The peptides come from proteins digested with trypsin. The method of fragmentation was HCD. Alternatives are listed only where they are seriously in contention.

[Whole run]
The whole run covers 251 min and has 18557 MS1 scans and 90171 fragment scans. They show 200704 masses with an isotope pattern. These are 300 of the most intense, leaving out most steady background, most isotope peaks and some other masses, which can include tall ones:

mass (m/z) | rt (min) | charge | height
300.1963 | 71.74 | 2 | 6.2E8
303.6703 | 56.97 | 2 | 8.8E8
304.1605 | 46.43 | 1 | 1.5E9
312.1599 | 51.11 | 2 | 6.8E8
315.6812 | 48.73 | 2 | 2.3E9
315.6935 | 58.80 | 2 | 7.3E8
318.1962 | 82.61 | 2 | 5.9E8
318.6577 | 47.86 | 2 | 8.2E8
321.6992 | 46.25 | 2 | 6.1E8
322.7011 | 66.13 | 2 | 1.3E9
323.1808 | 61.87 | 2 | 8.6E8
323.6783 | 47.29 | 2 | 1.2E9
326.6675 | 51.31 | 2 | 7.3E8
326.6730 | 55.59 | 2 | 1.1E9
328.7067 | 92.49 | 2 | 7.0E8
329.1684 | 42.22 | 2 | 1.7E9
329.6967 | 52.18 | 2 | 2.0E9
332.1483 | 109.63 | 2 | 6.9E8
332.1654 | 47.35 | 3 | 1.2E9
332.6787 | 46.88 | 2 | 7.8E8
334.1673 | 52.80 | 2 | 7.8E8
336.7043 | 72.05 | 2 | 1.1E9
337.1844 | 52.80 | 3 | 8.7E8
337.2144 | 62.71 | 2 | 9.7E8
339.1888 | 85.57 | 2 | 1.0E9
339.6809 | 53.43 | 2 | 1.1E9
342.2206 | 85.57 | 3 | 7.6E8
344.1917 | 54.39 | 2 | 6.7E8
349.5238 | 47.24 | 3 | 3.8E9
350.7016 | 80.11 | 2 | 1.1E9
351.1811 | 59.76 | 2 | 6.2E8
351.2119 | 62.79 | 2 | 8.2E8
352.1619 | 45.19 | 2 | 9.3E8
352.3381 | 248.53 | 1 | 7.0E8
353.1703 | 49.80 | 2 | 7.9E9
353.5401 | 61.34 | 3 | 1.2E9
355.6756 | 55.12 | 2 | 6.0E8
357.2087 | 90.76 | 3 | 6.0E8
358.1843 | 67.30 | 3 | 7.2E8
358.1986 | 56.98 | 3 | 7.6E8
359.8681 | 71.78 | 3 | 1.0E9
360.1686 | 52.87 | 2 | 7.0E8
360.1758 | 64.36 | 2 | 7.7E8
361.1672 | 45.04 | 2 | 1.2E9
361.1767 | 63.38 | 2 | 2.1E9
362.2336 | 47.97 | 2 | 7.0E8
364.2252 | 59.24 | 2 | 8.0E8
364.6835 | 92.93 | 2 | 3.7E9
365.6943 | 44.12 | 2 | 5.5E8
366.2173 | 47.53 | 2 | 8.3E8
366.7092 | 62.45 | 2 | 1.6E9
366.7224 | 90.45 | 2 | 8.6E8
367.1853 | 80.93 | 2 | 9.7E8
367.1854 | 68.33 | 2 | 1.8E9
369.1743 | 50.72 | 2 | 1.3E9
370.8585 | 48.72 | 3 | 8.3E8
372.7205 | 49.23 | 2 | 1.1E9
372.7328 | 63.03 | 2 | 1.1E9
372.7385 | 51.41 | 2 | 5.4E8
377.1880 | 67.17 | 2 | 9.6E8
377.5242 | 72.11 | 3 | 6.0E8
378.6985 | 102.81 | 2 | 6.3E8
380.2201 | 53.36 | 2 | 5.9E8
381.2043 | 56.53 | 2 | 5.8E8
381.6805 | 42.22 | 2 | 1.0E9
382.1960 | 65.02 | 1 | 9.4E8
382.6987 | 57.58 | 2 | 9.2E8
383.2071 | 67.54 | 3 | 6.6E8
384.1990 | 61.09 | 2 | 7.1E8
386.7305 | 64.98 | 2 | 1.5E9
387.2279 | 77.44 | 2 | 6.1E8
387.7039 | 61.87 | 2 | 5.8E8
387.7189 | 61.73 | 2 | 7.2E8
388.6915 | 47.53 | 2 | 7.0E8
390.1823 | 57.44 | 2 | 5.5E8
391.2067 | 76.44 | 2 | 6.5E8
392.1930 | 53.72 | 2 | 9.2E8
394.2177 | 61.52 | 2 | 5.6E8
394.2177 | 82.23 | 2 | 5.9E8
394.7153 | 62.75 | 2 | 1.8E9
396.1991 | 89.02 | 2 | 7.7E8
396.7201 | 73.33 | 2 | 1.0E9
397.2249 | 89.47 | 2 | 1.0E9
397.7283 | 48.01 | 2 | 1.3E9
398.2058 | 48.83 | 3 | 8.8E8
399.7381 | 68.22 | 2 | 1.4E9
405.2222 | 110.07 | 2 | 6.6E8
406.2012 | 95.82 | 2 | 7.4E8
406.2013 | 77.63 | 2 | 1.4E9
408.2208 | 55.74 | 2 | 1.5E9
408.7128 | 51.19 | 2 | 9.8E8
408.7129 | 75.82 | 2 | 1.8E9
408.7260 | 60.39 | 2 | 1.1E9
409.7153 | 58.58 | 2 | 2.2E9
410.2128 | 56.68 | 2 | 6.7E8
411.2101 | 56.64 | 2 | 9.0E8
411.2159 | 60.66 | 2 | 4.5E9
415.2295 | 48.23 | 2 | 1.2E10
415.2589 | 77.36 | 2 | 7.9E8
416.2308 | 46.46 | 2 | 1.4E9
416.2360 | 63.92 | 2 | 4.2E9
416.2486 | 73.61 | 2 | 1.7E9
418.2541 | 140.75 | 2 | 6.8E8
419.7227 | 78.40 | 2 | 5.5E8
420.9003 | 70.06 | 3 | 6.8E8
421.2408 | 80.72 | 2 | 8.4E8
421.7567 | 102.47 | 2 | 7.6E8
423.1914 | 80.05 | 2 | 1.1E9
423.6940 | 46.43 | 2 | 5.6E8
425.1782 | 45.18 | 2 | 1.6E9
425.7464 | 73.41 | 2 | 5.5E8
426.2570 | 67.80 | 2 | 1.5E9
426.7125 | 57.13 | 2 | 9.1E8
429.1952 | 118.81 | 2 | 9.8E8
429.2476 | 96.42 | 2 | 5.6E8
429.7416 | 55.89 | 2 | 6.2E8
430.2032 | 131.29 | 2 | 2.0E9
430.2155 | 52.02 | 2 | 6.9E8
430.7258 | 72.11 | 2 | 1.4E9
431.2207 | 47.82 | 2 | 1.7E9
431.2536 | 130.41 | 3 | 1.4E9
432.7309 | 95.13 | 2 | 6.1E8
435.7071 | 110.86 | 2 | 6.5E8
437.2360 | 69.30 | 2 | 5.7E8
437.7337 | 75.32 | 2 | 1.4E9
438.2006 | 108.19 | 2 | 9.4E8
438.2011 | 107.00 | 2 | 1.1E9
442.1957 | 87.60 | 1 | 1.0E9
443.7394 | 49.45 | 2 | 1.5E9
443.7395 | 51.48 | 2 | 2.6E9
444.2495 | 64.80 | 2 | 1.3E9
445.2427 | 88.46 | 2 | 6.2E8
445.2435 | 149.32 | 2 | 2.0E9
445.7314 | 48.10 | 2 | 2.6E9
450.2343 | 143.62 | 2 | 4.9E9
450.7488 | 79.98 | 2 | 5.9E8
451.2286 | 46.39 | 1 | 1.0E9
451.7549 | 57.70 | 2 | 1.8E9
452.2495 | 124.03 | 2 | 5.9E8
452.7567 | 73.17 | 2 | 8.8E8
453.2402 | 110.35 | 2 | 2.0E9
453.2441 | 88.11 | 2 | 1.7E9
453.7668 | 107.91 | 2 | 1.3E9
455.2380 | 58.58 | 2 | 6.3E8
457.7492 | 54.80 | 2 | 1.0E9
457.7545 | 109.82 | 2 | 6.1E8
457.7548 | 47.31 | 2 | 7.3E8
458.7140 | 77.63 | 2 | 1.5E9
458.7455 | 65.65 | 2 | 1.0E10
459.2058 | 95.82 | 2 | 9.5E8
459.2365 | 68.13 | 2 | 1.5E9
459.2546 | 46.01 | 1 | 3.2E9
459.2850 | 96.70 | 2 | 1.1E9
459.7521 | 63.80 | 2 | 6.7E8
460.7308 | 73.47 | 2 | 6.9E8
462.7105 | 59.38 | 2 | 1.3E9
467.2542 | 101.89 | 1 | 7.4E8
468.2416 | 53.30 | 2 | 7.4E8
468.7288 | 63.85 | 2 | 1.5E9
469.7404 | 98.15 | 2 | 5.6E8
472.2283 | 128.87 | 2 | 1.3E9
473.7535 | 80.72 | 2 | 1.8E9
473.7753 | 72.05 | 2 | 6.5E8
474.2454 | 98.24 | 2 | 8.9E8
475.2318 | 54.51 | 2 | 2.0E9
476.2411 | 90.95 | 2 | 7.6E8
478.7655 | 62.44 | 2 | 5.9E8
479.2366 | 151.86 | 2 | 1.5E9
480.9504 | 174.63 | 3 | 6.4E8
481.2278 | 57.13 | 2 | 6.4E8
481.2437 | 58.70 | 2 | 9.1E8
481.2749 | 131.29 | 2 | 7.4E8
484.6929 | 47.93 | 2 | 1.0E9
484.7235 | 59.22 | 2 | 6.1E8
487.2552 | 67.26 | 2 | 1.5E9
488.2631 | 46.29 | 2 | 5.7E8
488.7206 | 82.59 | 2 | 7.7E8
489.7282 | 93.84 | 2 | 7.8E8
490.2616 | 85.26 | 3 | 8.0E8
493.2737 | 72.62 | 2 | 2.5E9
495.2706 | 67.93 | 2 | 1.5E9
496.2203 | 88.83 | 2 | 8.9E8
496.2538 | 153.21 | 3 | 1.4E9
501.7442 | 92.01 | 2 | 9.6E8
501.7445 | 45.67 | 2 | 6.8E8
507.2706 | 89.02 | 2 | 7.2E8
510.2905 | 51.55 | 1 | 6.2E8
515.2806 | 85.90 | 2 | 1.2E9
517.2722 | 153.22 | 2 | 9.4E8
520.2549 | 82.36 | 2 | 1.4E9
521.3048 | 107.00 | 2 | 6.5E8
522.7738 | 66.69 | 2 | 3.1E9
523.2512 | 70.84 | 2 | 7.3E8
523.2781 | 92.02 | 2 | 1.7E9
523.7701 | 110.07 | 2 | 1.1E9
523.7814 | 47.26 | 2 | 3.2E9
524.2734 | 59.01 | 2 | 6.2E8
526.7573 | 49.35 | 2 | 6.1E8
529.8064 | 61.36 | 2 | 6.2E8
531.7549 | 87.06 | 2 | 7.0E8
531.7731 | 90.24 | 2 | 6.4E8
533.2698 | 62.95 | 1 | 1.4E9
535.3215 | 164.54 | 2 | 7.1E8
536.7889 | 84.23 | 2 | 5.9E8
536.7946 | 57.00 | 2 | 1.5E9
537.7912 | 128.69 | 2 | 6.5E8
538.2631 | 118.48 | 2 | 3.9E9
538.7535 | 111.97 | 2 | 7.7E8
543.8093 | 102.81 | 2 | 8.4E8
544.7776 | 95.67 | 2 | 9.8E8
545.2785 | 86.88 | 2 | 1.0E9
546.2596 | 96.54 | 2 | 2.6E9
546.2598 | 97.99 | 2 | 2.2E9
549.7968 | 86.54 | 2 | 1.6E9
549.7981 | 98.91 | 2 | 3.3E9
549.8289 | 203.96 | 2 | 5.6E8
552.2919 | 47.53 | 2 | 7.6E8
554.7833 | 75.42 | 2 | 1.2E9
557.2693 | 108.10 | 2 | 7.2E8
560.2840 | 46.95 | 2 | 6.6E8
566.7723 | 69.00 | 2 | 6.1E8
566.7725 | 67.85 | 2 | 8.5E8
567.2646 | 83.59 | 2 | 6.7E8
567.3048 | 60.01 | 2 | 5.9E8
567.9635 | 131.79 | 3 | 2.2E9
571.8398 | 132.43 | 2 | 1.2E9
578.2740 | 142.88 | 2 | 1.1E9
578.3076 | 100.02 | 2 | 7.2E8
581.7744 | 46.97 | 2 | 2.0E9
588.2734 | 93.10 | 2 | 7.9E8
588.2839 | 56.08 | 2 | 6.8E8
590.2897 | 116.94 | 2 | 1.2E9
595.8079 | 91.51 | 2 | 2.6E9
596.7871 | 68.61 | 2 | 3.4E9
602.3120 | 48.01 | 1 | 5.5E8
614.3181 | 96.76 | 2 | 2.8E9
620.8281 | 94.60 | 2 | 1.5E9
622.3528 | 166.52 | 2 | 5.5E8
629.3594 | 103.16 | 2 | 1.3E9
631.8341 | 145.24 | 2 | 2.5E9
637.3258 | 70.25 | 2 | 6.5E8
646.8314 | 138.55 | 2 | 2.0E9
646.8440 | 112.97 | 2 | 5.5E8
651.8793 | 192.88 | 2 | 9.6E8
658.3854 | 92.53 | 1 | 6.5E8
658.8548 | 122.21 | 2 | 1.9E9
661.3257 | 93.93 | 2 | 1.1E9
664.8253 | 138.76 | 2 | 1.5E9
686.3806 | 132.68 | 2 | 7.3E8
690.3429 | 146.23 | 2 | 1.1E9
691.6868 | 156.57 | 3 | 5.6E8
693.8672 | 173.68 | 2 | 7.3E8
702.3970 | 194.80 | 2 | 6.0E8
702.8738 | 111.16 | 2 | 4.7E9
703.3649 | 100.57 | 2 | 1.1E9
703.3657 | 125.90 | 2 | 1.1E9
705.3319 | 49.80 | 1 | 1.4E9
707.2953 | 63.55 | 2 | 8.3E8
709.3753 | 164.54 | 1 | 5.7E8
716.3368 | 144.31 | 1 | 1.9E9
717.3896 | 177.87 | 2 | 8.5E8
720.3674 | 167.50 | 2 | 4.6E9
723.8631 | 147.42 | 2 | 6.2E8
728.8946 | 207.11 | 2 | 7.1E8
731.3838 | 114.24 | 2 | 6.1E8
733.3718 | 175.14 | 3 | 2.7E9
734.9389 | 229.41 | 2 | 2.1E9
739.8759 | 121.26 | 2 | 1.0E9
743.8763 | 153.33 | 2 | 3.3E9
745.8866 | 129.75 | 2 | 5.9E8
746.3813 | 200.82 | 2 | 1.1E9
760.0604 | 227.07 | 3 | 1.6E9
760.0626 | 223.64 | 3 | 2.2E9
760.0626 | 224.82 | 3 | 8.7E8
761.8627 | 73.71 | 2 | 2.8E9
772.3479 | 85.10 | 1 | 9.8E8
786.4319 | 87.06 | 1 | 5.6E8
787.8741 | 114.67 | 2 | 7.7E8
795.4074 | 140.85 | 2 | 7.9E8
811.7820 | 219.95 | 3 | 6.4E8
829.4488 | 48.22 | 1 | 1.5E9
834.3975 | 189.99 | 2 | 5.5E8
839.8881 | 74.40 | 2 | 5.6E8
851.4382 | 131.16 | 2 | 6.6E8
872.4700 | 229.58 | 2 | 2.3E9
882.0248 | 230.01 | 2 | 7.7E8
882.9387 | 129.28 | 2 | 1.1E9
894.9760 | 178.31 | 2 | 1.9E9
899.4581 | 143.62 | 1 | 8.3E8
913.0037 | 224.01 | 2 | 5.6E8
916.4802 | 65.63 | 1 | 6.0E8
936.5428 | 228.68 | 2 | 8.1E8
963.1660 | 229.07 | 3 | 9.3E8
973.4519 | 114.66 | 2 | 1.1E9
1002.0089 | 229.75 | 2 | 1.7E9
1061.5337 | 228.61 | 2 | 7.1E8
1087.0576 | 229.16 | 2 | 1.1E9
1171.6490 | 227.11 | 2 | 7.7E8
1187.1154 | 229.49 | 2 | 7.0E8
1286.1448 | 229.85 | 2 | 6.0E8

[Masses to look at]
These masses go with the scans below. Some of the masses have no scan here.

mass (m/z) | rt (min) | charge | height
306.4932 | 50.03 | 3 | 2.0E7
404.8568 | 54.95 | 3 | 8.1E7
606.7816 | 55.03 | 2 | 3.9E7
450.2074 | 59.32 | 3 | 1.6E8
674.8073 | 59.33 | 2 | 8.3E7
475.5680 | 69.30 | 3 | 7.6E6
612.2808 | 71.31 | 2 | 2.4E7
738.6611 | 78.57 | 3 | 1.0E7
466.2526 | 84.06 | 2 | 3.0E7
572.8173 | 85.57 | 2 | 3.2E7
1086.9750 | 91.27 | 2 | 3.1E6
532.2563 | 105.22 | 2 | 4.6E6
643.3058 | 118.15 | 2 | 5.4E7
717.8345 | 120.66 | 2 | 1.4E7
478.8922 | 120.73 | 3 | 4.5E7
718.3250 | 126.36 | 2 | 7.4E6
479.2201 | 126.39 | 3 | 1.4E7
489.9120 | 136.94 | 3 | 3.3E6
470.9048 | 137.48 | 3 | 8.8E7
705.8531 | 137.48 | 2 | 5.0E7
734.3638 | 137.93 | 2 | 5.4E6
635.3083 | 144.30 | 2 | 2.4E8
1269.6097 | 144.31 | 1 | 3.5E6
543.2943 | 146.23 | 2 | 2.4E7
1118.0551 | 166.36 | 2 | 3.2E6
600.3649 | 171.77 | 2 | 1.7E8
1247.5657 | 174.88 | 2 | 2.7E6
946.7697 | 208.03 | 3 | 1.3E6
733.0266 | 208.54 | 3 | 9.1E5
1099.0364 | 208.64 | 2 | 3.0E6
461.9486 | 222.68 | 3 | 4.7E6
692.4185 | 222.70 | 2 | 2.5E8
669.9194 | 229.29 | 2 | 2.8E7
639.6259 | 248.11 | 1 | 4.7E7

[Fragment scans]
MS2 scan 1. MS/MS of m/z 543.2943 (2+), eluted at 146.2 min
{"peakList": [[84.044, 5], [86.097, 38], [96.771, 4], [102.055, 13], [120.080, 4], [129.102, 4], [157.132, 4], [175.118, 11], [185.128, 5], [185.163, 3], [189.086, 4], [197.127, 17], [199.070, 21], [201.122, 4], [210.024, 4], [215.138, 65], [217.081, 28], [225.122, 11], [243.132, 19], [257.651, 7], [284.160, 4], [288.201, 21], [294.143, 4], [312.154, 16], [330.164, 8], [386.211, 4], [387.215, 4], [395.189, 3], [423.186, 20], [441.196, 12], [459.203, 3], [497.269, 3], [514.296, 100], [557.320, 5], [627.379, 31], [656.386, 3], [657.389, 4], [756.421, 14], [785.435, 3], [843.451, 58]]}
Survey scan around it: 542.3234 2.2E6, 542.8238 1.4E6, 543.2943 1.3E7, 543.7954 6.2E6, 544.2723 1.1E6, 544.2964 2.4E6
Annotated peaks: imm E-H2O at 84.044 | imm L/I at 86.097 | a1 at 102.055 | y1 at 175.118 | internal SE-CO at 189.086 | internal SE-H2O at 199.070 | internal LS at 201.122 | a2 at 215.138 | internal SE at 217.081 | b2-H2O at 225.122 | b2 at 243.132 | y4++ at 257.651 | y2 at 288.201 | b3-H2O at 312.154 | b3 at 330.164 | b4-H2O at 441.196 | b4 at 459.203 | y4-NH3 at 497.269 | y4 at 514.296 | y5 at 627.379 | y6 at 756.421 | y7 at 843.451
ID: ELSEIPELR
Probability correct: 0.99

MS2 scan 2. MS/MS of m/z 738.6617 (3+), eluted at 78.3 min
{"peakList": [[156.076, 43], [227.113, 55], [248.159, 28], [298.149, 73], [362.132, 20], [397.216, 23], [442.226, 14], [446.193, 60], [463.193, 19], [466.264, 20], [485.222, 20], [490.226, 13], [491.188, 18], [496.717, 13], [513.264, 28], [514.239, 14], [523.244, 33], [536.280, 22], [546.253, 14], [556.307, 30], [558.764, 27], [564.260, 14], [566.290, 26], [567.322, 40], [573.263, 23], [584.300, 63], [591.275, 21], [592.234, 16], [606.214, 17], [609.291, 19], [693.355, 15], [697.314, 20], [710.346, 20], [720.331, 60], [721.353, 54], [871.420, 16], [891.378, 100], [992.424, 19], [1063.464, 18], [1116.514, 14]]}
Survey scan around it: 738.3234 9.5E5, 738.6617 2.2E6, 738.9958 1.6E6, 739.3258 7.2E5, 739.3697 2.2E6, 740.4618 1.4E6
Annotated peaks: none made
ID: no peptide assigned

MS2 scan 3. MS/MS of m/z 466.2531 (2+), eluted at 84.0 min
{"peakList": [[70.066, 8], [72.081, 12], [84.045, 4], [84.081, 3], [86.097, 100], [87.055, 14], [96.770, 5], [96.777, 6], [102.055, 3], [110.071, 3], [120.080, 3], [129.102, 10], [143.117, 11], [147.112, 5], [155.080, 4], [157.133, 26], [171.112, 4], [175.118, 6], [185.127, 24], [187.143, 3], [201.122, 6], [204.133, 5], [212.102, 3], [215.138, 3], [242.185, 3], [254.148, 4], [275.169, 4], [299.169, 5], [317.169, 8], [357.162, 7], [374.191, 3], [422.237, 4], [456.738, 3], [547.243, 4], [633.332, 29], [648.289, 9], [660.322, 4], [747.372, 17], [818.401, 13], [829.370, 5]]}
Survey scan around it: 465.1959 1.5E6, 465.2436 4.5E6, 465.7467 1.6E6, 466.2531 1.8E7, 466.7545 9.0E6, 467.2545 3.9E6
Annotated peaks: imm P at 70.066 | imm K-NH3 at 84.081 | imm L/I at 86.097 | imm N at 87.055 | imm F at 120.080 | y1-H2O at 129.102 | y1 at 147.112 | a2 at 157.133 | b2 at 185.127 | y2 at 204.133 | internal NP at 212.102 | y3 at 275.169 | b3 at 299.169 | y6++ at 317.169 | y7++ at 374.191 | y4 at 422.237 | y6 at 633.332 | y7 at 747.372
ID: LANPNFAGK
Probability correct: 0.99

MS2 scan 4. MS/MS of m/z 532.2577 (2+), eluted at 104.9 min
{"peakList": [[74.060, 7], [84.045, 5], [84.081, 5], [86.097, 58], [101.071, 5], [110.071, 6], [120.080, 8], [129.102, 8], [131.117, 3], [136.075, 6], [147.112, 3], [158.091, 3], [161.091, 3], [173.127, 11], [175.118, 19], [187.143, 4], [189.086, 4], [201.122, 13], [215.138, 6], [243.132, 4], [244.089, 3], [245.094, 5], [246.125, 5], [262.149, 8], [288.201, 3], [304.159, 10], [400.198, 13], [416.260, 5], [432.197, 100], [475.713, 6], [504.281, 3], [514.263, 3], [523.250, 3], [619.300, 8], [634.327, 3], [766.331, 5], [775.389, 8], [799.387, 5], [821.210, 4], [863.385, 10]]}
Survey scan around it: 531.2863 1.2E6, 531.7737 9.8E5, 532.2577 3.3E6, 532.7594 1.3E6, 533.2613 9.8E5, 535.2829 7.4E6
Annotated peaks: imm E-H2O at 84.045 | imm L/I at 86.097 | y1-NH3 at 158.091 | a2 at 173.127 | y1 at 175.118 | b2 at 201.122 | internal LE-CO at 215.138 | internal LE at 243.132 | internal PM[Oxidation] at 245.094 | y2 at 262.149 | y7-CH4SO++ at 400.198 | y7++ at 432.197 | y8++ at 475.713 | prec-H2O++ at 523.250 | y5 at 619.300 | y6 at 766.331 | y7-CH4SO at 799.387 | y7 at 863.385
ID: LSPM[Oxidation]DLESR
Probability correct: 0.99

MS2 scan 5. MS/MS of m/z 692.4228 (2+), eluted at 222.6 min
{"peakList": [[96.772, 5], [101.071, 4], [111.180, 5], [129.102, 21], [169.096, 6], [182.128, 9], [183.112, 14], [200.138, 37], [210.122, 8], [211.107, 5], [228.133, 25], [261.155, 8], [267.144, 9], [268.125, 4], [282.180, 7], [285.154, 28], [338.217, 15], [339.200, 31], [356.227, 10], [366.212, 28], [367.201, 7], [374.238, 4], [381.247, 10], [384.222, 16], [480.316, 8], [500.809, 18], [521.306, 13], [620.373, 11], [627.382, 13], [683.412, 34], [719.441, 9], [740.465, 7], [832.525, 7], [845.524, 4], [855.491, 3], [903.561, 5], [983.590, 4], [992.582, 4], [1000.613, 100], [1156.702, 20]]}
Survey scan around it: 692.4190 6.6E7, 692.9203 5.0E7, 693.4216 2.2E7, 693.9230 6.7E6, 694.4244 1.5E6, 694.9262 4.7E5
Annotated peaks: a1 at 101.071 | y1-H2O at 129.102 | internal PA at 169.096 | a2 at 200.138 | b2-H2O at 210.122 | b2-NH3 at 211.107 | b2 at 228.133 | y2 at 261.155 | b3-H2O at 267.144 | b3-NH3 at 268.125 | internal PAL at 282.180 | b3 at 285.154 | y3-H2O at 356.227 | b4-H2O at 366.212 | y3 at 374.238 | internal VPAL at 381.247 | b4 at 384.222 | internal PALVV at 480.316 | y9++ at 500.809 | y4 at 521.306 | y5 at 620.373 | internal PALVVF at 627.382 | prec-H2O++ at 683.412 | y6 at 719.441 | y7 at 832.525 | b9-H2O at 845.524 | y8 at 903.561 | y9-NH3 at 983.590 | b10-H2O at 992.582 | y9 at 1000.613 | y11 at 1156.702
ID: QVGVPALVVFLNK
Probability correct: 0.99

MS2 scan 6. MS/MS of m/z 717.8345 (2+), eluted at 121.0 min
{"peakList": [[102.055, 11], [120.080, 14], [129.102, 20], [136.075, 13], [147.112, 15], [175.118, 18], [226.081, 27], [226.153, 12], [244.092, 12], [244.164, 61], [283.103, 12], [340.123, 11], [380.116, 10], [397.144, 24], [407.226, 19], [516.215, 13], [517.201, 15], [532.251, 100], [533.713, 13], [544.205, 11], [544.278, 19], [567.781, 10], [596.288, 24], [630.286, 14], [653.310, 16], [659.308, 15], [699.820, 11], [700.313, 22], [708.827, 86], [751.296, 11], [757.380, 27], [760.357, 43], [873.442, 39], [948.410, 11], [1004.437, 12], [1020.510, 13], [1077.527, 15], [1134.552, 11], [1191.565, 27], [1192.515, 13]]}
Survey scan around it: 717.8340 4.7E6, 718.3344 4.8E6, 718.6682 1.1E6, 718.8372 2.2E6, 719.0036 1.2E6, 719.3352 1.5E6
Annotated peaks: a1 at 102.055 | imm F at 120.080 | y1-H2O at 129.102 | imm Y at 136.075 | y1 at 147.112 | b2-H2O at 226.081 | y2-H2O at 226.153 | b2 at 244.092 | y2 at 244.164 | b3-H2O at 283.103 | b4-H2O at 340.123 | b5-H2O at 397.144 | y3 at 407.226 | internal TDHY at 517.201 | b6-H2O at 544.205 | y4 at 544.278 | y10++ at 567.781 | y11++ at 596.288 | y12++ at 653.310 | y5 at 659.308 | prec-H2O++ at 708.827 | y6 at 760.357 | y7 at 873.442 | y8 at 1020.510 | y9 at 1077.527 | y10 at 1134.552 | y11 at 1191.565
ID: ENGGGFLTDHYPK
Probability correct: 0.99

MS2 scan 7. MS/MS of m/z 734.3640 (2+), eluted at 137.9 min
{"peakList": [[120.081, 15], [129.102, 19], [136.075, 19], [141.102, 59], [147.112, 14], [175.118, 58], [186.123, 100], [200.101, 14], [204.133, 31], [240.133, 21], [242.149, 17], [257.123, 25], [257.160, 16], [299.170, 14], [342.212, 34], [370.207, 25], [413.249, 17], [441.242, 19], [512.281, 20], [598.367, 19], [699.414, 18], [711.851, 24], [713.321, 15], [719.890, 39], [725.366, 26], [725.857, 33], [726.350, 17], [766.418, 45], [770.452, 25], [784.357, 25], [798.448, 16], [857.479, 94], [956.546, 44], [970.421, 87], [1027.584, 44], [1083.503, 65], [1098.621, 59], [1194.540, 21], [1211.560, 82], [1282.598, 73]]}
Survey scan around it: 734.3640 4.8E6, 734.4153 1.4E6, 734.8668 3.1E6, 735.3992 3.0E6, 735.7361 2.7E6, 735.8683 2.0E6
Annotated peaks: imm F at 120.081 | y1 at 175.118 | b2-NH3 at 240.133 | b2 at 257.160 | internal QLG at 299.170 | internal AQLG at 370.207 | y5 at 713.321 | y6 at 784.357 | y8 at 970.421 | y9 at 1083.503 | y10-NH3 at 1194.540 | y10 at 1211.560 | y11 at 1282.598
ID: K[Carbamidomethyl]AQLGEAFEFDR
Probability correct: 0.70
Runners-up: [Carbamidomethyl]-KAQLGEAFEFDR - 0.20

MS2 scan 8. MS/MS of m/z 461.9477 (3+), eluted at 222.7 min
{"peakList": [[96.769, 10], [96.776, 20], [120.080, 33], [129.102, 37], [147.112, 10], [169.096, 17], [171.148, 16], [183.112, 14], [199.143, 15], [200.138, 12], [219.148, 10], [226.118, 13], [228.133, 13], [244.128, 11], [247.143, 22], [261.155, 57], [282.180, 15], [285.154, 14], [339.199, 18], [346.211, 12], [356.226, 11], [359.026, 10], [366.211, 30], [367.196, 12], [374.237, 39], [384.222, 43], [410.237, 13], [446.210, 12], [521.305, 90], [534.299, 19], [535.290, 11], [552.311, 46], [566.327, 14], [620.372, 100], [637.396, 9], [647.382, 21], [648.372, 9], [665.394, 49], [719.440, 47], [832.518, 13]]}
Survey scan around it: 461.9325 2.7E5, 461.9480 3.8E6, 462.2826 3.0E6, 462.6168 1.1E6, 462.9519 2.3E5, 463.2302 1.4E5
Same neutral mass as scan 5, in a different charge state and at about the same time. The peaks in common include that scan's b3, b4, y2, y3, y4, y5, y6 and y7.
Annotated peaks: imm F at 120.080 | y1-H2O at 129.102 | y1 at 147.112 | internal PA at 169.096 | internal VV-CO at 171.148 | internal VV at 199.143 | a2 at 200.138 | internal VF-CO at 219.148 | b2 at 228.133 | y2-NH3 at 244.128 | internal VF at 247.143 | y2 at 261.155 | internal PAL at 282.180 | b3 at 285.154 | internal VVF at 346.211 | y3-H2O at 356.226 | b4-H2O at 366.211 | b4-NH3 at 367.196 | y3 at 374.237 | b4 at 384.222 | y4 at 521.305 | b6-H2O at 534.299 | b6 at 552.311 | y5 at 620.372 | a7 at 637.396 | b7-H2O at 647.382 | b7-NH3 at 648.372 | b7 at 665.394 | y6 at 719.440 | y7 at 832.518
ID: QVGVPALVVFLNK
Probability correct: 0.99

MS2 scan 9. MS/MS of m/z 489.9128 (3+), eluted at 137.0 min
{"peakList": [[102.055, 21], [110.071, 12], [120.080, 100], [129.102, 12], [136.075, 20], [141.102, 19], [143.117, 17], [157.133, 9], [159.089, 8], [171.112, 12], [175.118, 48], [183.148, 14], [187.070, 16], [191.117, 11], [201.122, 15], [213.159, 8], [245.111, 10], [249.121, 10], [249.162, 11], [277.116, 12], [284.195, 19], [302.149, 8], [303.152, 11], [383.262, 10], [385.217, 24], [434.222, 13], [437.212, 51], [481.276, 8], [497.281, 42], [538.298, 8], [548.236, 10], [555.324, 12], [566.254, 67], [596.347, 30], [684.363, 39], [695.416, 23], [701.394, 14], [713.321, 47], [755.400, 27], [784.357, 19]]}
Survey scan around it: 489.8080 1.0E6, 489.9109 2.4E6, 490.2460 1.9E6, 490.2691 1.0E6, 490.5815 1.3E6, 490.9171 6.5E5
Annotated peaks: imm E at 102.055 | b2-H2O++ at 120.080 | internal LG-CO at 143.117 | internal LG at 171.112 | y1 at 175.118 | internal GE at 187.070 | internal FE-CO at 249.121 | internal FE at 277.116 | b3 at 385.217 | y3 at 437.212 | b4-NH3 at 481.276 | b5-NH3 at 538.298 | b5 at 555.324 | y4 at 566.254 | b6 at 684.363 | y5 at 713.321 | b7 at 755.400 | y6 at 784.357
ID: [Carbamidomethyl]-KAQLGEAFEFDR
Probability correct: 0.35
Runners-up: K[Carbamidomethyl]AQLGEAFEFDR - 0.15; other - 0.50

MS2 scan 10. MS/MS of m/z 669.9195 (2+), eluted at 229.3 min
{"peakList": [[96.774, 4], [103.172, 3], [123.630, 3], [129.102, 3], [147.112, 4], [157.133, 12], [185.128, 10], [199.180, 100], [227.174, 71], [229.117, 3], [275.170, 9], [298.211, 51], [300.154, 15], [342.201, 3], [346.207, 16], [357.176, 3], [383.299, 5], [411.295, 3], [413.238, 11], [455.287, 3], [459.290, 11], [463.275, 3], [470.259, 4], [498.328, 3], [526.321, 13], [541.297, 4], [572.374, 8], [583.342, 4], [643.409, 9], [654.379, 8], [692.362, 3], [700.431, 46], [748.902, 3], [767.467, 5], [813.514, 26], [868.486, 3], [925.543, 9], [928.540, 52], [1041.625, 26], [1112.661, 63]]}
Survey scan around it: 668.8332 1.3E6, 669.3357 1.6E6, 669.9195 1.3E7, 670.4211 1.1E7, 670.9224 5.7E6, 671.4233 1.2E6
Annotated peaks: none made
ID: no peptide assigned

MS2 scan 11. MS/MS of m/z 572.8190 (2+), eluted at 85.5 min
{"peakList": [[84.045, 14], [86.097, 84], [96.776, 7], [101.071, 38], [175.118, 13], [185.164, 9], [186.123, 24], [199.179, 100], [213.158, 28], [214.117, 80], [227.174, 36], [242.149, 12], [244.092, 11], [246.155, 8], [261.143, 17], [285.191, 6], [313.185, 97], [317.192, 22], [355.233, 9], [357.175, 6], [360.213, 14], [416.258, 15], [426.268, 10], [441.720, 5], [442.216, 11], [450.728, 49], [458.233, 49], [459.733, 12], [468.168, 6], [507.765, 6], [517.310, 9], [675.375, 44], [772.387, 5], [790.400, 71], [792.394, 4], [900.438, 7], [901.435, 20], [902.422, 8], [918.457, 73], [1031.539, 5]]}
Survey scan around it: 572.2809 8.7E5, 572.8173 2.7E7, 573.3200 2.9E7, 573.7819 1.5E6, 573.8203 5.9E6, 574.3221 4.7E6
Annotated peaks: imm Q-NH3 at 84.045 | imm L/I at 86.097 | imm Q at 101.071 | y1 at 175.118 | a2 at 199.179 | b2 at 227.174 | internal LQ at 242.149 | internal QD at 244.092 | y2 at 246.155 | y3 at 317.192 | b3 at 355.233 | internal LQD at 357.175 | y4 at 416.258 | y9-H2O++ at 450.728 | y9++ at 459.733 | y10-NH3++ at 507.765 | y5 at 517.310 | y7 at 675.375 | y8-H2O at 772.387 | y8 at 790.400 | y9-NH3 at 901.435 | y9 at 918.457 | y10 at 1031.539
ID: LLQDTGTVAAR
Probability correct: 0.99

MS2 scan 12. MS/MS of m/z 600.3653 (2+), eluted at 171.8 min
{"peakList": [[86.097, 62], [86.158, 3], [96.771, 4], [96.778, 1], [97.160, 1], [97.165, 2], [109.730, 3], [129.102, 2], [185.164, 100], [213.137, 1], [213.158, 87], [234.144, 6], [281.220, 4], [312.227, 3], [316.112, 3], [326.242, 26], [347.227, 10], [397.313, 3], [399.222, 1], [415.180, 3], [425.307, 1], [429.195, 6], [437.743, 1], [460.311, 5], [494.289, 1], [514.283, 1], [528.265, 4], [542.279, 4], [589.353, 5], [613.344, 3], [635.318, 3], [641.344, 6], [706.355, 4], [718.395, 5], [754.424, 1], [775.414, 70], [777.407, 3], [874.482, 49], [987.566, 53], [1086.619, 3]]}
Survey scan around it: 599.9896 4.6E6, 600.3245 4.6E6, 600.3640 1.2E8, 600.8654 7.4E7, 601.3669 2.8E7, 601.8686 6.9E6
Annotated peaks: imm L/I at 86.097 | y1-H2O at 129.102 | a2 at 185.164 | b2 at 213.158 | y2 at 234.144 | internal VIV at 312.227 | b3 at 326.242 | y3 at 347.227 | a4 at 397.313 | b4 at 425.307 | internal VAEE at 429.195 | y8++ at 437.743 | y9++ at 494.289 | b7 at 754.424 | y7 at 775.414 | y8 at 874.482 | y9 at 987.566
ID: LVIVAEEVLSK
Probability correct: 0.99

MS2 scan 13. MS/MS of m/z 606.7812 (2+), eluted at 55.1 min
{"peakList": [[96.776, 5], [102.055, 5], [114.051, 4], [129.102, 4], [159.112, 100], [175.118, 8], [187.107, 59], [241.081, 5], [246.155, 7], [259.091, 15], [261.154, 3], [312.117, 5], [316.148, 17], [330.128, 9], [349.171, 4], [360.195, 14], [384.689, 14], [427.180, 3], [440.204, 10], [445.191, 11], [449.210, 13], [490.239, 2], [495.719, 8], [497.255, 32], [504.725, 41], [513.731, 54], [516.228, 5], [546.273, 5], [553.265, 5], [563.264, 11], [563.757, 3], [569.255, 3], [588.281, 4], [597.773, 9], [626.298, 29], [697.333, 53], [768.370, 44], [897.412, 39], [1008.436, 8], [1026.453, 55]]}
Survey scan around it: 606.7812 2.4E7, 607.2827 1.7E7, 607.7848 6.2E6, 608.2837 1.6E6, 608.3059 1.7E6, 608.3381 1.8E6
Annotated peaks: imm E at 102.055 | a2 at 159.112 | y1 at 175.118 | b2 at 187.107 | internal EE-H2O at 241.081 | y2 at 246.155 | internal EE at 259.091 | internal EEA-H2O at 312.117 | b3 at 316.148 | internal EEA at 330.128 | y6++ at 349.171 | y3 at 360.195 | y7++ at 384.689 | y8-H2O++ at 440.204 | b4 at 445.191 | y8++ at 449.210 | y4 at 497.255 | y9-H2O++ at 504.725 | y9++ at 513.731 | b5 at 516.228 | y10++ at 563.264 | b6-H2O at 569.255 | prec-H2O++ at 597.773 | y5 at 626.298 | y6 at 697.333 | y7 at 768.370 | y8 at 897.412 | y9-H2O at 1008.436 | y9 at 1026.453
ID: SVEEAAEHNAR
Probability correct: 0.99

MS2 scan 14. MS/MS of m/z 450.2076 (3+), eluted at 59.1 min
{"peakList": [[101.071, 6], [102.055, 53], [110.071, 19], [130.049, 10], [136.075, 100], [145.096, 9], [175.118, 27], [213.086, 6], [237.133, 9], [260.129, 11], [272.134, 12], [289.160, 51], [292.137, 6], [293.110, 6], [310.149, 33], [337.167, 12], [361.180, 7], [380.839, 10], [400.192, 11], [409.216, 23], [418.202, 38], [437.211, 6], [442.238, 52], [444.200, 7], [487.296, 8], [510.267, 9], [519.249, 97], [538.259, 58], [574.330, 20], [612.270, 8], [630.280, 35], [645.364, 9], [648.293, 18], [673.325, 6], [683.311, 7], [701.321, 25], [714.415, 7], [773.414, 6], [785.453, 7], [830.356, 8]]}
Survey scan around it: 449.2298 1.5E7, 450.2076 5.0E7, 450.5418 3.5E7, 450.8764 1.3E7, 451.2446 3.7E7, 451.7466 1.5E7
Annotated peaks: imm E at 102.055 | imm H at 110.071 | imm Y at 136.075 | a2 at 145.096 | y1 at 175.118 | internal HV at 237.133 | y4++ at 260.129 | y2-NH3 at 272.134 | y2 at 289.160 | b3-H2O at 292.137 | internal EY at 293.110 | b3 at 310.149 | y3-H2O at 400.192 | b4 at 409.216 | y3 at 418.202 | internal AHVE at 437.211 | prec-H2O+++ at 444.200 | a5 at 510.267 | y4 at 519.249 | b5 at 538.259 | y5-H2O at 630.280 | y5 at 648.293 | a6 at 673.325 | b6-H2O at 683.311 | b6 at 701.321 | b7 at 830.356
ID: TAHVEYETENR
Probability correct: 0.99

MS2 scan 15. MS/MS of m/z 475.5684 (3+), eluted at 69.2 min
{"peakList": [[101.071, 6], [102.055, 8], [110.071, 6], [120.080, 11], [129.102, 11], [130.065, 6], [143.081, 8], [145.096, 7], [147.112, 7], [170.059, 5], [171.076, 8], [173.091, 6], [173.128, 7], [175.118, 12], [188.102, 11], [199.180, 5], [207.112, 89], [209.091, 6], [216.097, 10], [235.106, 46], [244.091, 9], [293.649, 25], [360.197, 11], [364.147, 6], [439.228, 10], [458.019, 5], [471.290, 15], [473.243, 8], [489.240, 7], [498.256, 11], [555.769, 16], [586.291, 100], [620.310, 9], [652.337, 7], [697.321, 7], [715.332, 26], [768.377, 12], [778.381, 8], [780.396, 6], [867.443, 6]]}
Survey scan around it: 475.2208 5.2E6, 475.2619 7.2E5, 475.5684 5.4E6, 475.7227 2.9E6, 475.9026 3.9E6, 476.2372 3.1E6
Annotated peaks: imm H at 110.071 | y1-H2O at 129.102 | y1 at 147.112 | a2 at 188.102 | b2 at 216.097 | y5 at 471.290 | y10++ at 498.256 | y11++ at 555.769 | y7 at 768.377 | y8 at 867.443
ID: NTVDGAVC[Carbamidomethyl]HPGVAK
Probability correct: 0.99

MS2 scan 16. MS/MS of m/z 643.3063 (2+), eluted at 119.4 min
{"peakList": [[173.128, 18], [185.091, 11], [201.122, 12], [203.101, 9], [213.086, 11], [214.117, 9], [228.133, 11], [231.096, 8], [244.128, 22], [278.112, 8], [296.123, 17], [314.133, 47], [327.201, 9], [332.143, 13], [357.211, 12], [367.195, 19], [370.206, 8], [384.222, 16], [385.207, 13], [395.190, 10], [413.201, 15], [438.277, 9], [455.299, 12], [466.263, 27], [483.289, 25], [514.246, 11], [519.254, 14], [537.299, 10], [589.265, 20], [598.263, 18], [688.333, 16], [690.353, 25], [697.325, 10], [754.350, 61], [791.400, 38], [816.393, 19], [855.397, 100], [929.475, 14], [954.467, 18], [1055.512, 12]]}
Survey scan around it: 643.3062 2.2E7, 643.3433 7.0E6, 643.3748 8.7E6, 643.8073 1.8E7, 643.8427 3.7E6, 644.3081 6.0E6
Annotated peaks: internal TV-CO at 173.128 | internal TV at 201.122 | a2 at 203.101 | b2-H2O at 213.086 | b2 at 231.096 | b3-H2O at 314.133 | b3 at 332.143 | internal VTGV at 357.211 | b4-H2O at 413.201 | b5-H2O at 514.246 | y9-H2O++ at 519.254 | y4 at 598.263 | y6-CH4SO at 690.353 | y5 at 697.325 | y6 at 754.350 | y7-CH4SO at 791.400 | y7 at 855.397 | y8 at 954.467 | y9 at 1055.512
ID: ETTVTGVEM[Oxidation]FR
Probability correct: 0.99

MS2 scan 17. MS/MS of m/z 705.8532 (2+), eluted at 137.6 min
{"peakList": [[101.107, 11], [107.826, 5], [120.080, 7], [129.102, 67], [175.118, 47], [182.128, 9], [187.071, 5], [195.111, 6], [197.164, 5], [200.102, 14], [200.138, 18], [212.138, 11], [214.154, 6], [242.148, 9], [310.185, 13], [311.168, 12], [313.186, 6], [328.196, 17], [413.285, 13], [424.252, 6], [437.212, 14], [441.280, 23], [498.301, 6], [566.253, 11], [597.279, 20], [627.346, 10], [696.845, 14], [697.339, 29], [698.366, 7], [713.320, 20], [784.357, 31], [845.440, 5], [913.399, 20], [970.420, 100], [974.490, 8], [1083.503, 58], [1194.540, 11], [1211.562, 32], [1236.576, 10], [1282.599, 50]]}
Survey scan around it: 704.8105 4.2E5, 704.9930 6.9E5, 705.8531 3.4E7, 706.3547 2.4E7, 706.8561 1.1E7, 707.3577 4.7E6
Annotated peaks: a1 at 101.107 | imm F at 120.080 | y1 at 175.118 | b2-H2O at 182.128 | internal GE at 187.071 | internal AQ at 200.102 | b2 at 200.138 | internal QL-CO at 214.154 | internal QL at 242.148 | b3-H2O at 310.185 | b3-NH3 at 311.168 | internal AQL at 313.186 | b3 at 328.196 | a4 at 413.285 | b4-NH3 at 424.252 | y3 at 437.212 | b4 at 441.280 | b5 at 498.301 | y4 at 566.253 | y10-H2O++ at 597.279 | b6 at 627.346 | prec-H2O++ at 696.845 | prec-NH3++ at 697.339 | y5 at 713.320 | y6 at 784.357 | b8 at 845.440 | y7 at 913.399 | y8 at 970.420 | b9 at 974.490 | y9 at 1083.503 | y10-NH3 at 1194.540 | y10 at 1211.562 | b11 at 1236.576 | y11 at 1282.599
ID: KAQLGEAFEFDR
Probability correct: 0.99

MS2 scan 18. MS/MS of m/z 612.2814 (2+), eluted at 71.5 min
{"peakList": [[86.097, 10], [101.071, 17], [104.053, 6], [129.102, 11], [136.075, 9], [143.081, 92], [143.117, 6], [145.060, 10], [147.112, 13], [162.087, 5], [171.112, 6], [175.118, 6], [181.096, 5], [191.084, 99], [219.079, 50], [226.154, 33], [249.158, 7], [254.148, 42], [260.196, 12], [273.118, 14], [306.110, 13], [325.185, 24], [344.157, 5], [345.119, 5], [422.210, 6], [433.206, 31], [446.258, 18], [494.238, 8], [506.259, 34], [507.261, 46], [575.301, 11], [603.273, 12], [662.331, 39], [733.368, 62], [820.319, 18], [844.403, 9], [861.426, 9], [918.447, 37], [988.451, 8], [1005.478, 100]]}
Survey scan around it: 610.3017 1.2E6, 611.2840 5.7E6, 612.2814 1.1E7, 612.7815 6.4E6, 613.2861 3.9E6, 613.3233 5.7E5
Annotated peaks: imm L/I at 86.097 | imm Q at 101.071 | imm M at 104.053 | y1-H2O at 129.102 | internal SG at 145.060 | y1 at 147.112 | a2 at 191.084 | b2 at 219.079 | y2 at 260.196 | internal SGQ at 273.118 | b3 at 306.110 | internal SGQA at 344.157 | b4-H2O at 345.119 | y8-H2O++ at 422.210 | y4 at 446.258 | y10-H2O++ at 494.238 | y5 at 575.301 | prec-H2O++ at 603.273 | y6 at 662.331 | y7 at 733.368 | y8-NH3 at 844.403 | y8 at 861.426 | y9 at 918.447 | y10-NH3 at 988.451 | y10 at 1005.478
ID: SMSGQASEGELK
Probability correct: 0.99

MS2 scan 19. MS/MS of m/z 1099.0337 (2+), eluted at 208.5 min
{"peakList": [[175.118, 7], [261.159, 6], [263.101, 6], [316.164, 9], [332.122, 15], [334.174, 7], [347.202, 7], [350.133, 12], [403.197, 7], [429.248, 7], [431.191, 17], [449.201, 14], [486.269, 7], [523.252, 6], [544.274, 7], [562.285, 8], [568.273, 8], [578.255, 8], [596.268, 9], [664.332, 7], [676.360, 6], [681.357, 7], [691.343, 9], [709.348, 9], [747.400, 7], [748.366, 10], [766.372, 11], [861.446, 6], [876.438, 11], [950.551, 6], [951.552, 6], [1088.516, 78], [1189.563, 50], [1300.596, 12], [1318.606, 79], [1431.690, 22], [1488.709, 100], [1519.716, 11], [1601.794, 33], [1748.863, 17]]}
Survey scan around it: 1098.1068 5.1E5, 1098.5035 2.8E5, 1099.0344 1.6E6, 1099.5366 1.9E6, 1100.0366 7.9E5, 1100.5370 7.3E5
Annotated peaks: y1 at 175.118 | internal FL at 261.159 | b2 at 263.101 | internal SVF-H2O at 316.164 | b3-H2O at 332.122 | internal SVF at 334.174 | y3 at 347.202 | b3 at 350.133 | b4-H2O at 431.191 | b4 at 449.201 | a5 at 568.273 | b5-H2O at 578.255 | b5 at 596.268 | y6 at 676.360 | a6 at 681.357 | b6-H2O at 691.343 | b6 at 709.348 | y7 at 747.400 | b7-H2O at 748.366 | b7 at 766.372 | b8-H2O at 861.446 | y8 at 876.438 | y10 at 1088.516 | y11 at 1189.563 | y12-H2O at 1300.596 | y12 at 1318.606 | y13 at 1431.690 | y14 at 1488.709 | y15 at 1601.794 | y16 at 1748.863
ID: FDSVFLGIETPDEASLETAR
Probability correct: 0.99

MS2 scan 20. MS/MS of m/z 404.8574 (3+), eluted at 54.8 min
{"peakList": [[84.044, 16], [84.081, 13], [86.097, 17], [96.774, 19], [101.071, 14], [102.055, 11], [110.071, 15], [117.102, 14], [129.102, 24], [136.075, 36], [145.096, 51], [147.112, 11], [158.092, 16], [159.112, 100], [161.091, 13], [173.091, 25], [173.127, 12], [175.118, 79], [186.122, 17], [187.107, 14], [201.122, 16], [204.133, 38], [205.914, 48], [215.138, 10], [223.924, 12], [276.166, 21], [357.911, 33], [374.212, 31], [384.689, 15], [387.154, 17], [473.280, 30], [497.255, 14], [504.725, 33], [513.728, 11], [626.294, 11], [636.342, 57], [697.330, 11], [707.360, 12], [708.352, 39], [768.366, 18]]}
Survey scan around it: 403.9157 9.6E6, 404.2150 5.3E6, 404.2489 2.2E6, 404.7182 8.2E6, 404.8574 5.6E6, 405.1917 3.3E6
Same neutral mass as scan 13, in a different charge state and at about the same time. Shared peaks include scan 13's b2, y1, y4, y5, y6, y7, y7++ and y9++.
Annotated peaks: imm E-H2O at 84.044 | imm E at 102.055 | imm H at 110.071 | y1-NH3 at 158.092 | a2 at 159.112 | y1 at 175.118 | b2 at 187.107 | y7++ at 384.689 | y4 at 497.255 | y9-H2O++ at 504.725 | y9++ at 513.728 | y5 at 626.294 | y6 at 697.330 | y7 at 768.366
ID: SVEEAAEHNAR
Probability correct: 0.99

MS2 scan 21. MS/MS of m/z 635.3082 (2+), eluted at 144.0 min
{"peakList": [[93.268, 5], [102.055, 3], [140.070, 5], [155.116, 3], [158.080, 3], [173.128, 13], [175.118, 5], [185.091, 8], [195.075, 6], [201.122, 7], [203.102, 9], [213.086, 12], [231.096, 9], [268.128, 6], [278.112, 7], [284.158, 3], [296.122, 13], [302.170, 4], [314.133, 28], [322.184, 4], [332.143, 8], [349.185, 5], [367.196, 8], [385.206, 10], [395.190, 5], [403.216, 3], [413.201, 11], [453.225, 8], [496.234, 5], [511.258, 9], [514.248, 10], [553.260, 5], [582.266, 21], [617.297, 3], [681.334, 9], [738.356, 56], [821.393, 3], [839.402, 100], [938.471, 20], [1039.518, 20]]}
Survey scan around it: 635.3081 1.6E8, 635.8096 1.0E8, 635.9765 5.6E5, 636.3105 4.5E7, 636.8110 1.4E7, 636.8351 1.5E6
Against scan 16, the neutral mass is about 16.00 Da lighter. The peaks in common include scan 16's b2 and b3. Shifted by that mass: scan 16's y4 to 582.266, y5 to 681.334, y6 to 738.356, y7 to 839.402, y8 to 938.471.
Annotated peaks: a1 at 102.055 | internal TV-CO at 173.128 | y1 at 175.118 | internal TV at 201.122 | a2 at 203.102 | b2-H2O at 213.086 | b2 at 231.096 | internal TTV-H2O at 284.158 | internal TTV at 302.170 | b3-H2O at 314.133 | y2 at 322.184 | b3 at 332.143 | internal TTVT at 403.216 | b4-H2O at 413.201 | y3 at 453.225 | y9-H2O++ at 511.258 | b5-H2O at 514.248 | y4 at 582.266 | y5 at 681.334 | y6 at 738.356 | y7-H2O at 821.393 | y7 at 839.402 | y8 at 938.471 | y9 at 1039.518
ID: ETTVTGVEMFR
Probability correct: 0.99

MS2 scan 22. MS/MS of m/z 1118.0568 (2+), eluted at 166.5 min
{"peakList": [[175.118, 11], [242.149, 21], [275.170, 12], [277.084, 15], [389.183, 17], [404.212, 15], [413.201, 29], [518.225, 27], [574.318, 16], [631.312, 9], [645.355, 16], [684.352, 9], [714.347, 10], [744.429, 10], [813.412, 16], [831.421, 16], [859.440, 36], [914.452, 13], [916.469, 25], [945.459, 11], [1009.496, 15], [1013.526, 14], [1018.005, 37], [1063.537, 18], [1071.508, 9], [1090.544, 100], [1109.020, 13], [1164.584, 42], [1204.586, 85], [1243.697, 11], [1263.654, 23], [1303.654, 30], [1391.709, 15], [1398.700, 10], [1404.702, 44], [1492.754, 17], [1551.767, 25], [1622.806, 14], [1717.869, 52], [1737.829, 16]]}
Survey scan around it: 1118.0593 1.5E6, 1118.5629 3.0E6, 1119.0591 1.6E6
Annotated peaks: none made
ID: not identified

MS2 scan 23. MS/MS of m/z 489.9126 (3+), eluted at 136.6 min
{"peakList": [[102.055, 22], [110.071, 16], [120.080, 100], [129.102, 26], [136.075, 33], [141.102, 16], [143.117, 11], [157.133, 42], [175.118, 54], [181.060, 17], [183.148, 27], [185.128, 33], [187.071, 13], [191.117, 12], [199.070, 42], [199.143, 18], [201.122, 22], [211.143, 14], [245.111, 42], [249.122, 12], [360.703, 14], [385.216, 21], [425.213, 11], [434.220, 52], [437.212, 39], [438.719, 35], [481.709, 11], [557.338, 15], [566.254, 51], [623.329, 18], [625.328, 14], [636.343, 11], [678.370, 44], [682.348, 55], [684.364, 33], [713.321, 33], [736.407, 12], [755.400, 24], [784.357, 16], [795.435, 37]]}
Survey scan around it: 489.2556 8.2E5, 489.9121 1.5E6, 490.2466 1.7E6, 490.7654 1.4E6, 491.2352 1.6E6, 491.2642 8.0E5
Annotated peaks: imm E at 102.055 | b2-H2O++ at 120.080 | y1 at 175.118 | b3 at 385.216 | y3 at 437.212 | y4 at 566.254 | b6 at 684.364 | y5 at 713.321 | b7 at 755.400 | y6 at 784.357
ID: K[Carbamidomethyl]AQLGEAFEFDR
Probability correct: 0.25
Runners-up: [Carbamidomethyl]-KAQLGEAFEFDR - 0.15; other - 0.60

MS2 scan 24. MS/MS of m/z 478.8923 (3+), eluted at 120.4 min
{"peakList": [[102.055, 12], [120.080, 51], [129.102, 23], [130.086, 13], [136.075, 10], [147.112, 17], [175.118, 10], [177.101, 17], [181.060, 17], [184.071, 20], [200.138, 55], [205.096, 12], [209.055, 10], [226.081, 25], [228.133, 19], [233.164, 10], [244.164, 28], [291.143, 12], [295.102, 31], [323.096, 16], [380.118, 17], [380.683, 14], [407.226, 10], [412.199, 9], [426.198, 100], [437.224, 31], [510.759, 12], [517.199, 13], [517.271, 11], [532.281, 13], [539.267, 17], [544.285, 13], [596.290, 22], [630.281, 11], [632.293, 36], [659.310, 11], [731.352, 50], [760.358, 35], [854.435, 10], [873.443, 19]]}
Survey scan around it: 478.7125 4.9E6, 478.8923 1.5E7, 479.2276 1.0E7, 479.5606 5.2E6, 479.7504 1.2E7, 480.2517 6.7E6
The same neutral mass as scan 6, in a different charge state. Recurring here: that scan's y1, y2, y3, y4, y5, y6, y7 and y11++.
Annotated peaks: a1 at 102.055 | imm F at 120.080 | y1-H2O at 129.102 | y1-NH3 at 130.086 | imm Y at 136.075 | y1 at 147.112 | b2-H2O at 226.081 | y2 at 244.164 | y6++ at 380.683 | y3 at 407.226 | y7++ at 437.224 | y8++ at 510.759 | internal TDHY at 517.199 | y9++ at 539.267 | y4 at 544.285 | y11++ at 596.290 | y5 at 659.310 | y6 at 760.358 | y7 at 873.443
ID: ENGGGFLTDHYPK
Probability correct: 0.99

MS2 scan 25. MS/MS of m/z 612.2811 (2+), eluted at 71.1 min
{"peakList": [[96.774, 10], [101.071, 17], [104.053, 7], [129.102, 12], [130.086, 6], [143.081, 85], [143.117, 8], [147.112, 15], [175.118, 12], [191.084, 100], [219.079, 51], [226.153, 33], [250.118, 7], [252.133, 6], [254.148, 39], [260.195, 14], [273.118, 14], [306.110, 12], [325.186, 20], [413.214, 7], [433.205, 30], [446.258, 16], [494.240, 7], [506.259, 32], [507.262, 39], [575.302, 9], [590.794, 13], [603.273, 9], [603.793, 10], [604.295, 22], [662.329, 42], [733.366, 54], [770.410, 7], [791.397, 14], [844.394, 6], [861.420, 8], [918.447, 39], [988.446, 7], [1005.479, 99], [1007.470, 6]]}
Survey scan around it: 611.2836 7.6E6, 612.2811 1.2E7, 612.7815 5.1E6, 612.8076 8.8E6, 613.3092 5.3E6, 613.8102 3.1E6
Same precursor as scan 18 and at about the same time. Shared peaks include that scan's y2, y4, y5, y6, y7, y8, y9 and y10.
Annotated peaks: imm Q at 101.071 | imm M at 104.053 | y1-H2O at 129.102 | y1-NH3 at 130.086 | y1 at 147.112 | a2 at 191.084 | b2 at 219.079 | y2 at 260.195 | internal SGQ at 273.118 | b3 at 306.110 | y4 at 446.258 | y10-H2O++ at 494.240 | y5 at 575.302 | prec-H2O++ at 603.273 | y6 at 662.329 | y7 at 733.366 | y8-NH3 at 844.394 | y8 at 861.420 | y9 at 918.447 | y10-NH3 at 988.446 | y10 at 1005.479
ID: SMSGQASEGELK
Probability correct: 0.99

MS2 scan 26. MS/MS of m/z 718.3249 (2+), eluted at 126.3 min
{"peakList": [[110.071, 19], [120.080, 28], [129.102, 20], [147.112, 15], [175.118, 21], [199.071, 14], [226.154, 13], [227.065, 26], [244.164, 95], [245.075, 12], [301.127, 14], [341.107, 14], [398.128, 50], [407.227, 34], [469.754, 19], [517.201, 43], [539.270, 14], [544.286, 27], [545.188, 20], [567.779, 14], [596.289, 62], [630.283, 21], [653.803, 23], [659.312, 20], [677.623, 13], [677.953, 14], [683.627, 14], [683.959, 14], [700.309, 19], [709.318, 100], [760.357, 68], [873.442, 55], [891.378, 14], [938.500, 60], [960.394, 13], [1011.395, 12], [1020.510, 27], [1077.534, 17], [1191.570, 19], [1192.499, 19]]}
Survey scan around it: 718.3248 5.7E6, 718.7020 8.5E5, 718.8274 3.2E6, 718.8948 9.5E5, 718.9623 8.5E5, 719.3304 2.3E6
Relative to scan 24, the neutral mass is about 0.98 Da heavier. The peaks in common include scan 24's y2, y3, y4, y5, y6, y7, y9++ and y11++.
Annotated peaks: imm H at 110.071 | imm F at 120.080 | y1-H2O at 129.102 | y1 at 147.112 | y2-H2O at 226.154 | b2-H2O at 227.065 | y2 at 244.164 | b2 at 245.075 | internal HY at 301.127 | b4-H2O at 341.107 | b5-H2O at 398.128 | y3 at 407.227 | internal TDHY at 517.201 | y9++ at 539.270 | y4 at 544.286 | y10++ at 567.779 | y11++ at 596.289 | y12++ at 653.803 | y5 at 659.312 | prec-H2O++ at 709.318 | y6 at 760.357 | y7 at 873.442 | y8 at 1020.510 | y9 at 1077.534 | y11 at 1191.570
ID: EN[Deamidated]GGGFLTDHYPK
Probability correct: 0.99

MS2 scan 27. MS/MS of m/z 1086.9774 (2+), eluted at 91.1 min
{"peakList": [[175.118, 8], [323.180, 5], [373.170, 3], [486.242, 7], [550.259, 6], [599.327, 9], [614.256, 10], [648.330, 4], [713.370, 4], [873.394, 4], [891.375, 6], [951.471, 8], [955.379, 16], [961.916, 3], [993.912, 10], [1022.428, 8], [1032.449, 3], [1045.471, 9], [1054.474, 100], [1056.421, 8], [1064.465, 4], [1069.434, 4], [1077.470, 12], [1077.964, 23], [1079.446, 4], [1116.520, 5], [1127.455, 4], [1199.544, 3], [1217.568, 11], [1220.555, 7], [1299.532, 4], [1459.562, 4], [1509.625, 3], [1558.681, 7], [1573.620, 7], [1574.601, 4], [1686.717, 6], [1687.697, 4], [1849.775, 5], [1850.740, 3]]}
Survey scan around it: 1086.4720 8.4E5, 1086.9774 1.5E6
Annotated peaks: y1 at 175.118 | b3 at 323.180 | b4 at 486.242 | b5 at 599.327 | b6 at 713.370 | b7 at 873.394 | b9 at 1045.471 | b10 at 1116.520 | b11-H2O at 1199.544 | b11 at 1217.568 | b15-NH3 at 1686.717 | b16-NH3 at 1849.775
ID: KGHYLNC[Carbamidomethyl]TAATPEEMYER at M+3
Probability correct: 0.90

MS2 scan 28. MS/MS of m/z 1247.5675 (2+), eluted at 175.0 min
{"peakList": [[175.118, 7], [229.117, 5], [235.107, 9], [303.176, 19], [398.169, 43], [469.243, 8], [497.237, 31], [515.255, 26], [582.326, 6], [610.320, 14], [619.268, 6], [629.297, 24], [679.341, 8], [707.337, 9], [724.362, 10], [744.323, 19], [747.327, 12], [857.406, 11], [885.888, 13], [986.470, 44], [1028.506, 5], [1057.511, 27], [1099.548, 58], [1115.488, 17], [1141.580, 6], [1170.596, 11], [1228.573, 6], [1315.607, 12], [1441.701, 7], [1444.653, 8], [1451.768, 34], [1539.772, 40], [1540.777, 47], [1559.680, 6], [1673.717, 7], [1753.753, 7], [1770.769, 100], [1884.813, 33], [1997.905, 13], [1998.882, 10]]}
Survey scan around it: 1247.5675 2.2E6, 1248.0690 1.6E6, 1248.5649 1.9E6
Annotated peaks: y1 at 175.118 | internal VE at 229.117 | b2 at 235.107 | y2 at 303.176 | b3 at 398.169 | a4 at 469.243 | b4 at 497.237 | y4 at 515.255 | a5 at 582.326 | b5 at 610.320 | y5 at 629.297 | b6-NH3 at 707.337 | b6 at 724.362 | y6 at 744.323 | y7 at 857.406 | y15++ at 885.888 | y10 at 1228.573 | y11 at 1315.607 | y12 at 1444.653 | y13 at 1559.680 | y14 at 1673.717 | y15-NH3 at 1753.753 | y15 at 1770.769 | y16 at 1884.813 | y17 at 1997.905
ID: AYYVLNPNDESVEE[Methyl]IDNPDQR
Probability correct: 0.25
Runners-up: AYYVLNPNDESVE[Methyl]EIDNPDQR - 0.20; other - 0.55

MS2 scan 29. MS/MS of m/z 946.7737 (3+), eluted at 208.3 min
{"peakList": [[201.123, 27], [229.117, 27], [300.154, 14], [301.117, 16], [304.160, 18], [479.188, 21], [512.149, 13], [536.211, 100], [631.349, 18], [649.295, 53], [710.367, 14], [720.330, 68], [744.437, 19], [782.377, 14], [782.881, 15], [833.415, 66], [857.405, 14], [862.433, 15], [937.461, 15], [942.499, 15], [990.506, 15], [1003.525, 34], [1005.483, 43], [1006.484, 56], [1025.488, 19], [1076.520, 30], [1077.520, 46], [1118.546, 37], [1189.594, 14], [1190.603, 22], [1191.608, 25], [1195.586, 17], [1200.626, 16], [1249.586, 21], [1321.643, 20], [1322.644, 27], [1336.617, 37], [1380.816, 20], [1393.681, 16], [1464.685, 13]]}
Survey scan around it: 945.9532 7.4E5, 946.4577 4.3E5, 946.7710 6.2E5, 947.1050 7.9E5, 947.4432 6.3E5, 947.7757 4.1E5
Annotated peaks: a2 at 201.123 | b2 at 229.117 | internal IAD at 300.154 | y4 at 479.188 | y5 at 536.211 | y6 at 649.295 | b7-H2O at 710.367 | y7 at 720.330 | y8 at 833.415 | y10 at 1003.525 | y11 at 1118.546 | y12 at 1249.586 | y13 at 1336.617 | y14 at 1464.685
ID: EVIADSIETAC[Carbamidomethyl]NAQSMDGLLAIGGC[Carbamidomethyl]DK
Probability correct: 0.90

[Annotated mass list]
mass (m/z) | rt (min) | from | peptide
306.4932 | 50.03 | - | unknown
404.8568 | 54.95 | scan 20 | SVEEAAEHNAR
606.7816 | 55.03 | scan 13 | SVEEAAEHNAR
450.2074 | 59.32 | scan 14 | TAHVEYETENR
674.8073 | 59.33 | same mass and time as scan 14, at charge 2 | TAHVEYETENR
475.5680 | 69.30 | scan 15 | NTVDGAVC[Carbamidomethyl]HPGVAK
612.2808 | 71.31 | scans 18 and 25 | SMSGQASEGELK
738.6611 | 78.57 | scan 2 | unknown
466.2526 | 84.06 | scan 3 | LANPNFAGK
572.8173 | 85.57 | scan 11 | LLQDTGTVAAR
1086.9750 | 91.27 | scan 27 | KGHYLNC[Carbamidomethyl]TAATPEEMYER at M+3
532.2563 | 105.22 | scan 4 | LSPM[Oxidation]DLESR
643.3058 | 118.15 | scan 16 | ETTVTGVEM[Oxidation]FR
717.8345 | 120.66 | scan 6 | ENGGGFLTDHYPK
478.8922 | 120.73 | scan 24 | ENGGGFLTDHYPK
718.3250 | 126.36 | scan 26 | EN[Deamidated]GGGFLTDHYPK
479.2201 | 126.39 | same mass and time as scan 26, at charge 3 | EN[Deamidated]GGGFLTDHYPK
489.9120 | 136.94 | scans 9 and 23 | [Carbamidomethyl]-KAQLGEAFEFDR (only a guess)
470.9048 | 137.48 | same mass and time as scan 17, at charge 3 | KAQLGEAFEFDR
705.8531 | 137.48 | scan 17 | KAQLGEAFEFDR
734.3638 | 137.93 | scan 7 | K[Carbamidomethyl]AQLGEAFEFDR (site uncertain)
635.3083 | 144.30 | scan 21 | ETTVTGVEMFR
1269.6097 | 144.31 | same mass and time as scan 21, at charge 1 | ETTVTGVEMFR
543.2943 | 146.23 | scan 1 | ELSEIPELR
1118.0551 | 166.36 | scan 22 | unknown
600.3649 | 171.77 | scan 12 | LVIVAEEVLSK
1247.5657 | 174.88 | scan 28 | AYYVLNPNDESVEE[Methyl]IDNPDQR (only a guess)
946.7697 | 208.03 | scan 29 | EVIADSIETAC[Carbamidomethyl]NAQSMDGLLAIGGC[Carbamidomethyl]DK
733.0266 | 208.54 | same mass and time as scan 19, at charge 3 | FDSVFLGIETPDEASLETAR
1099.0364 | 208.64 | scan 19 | FDSVFLGIETPDEASLETAR
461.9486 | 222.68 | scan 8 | QVGVPALVVFLNK
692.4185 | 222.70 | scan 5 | QVGVPALVVFLNK
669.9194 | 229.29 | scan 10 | unknown
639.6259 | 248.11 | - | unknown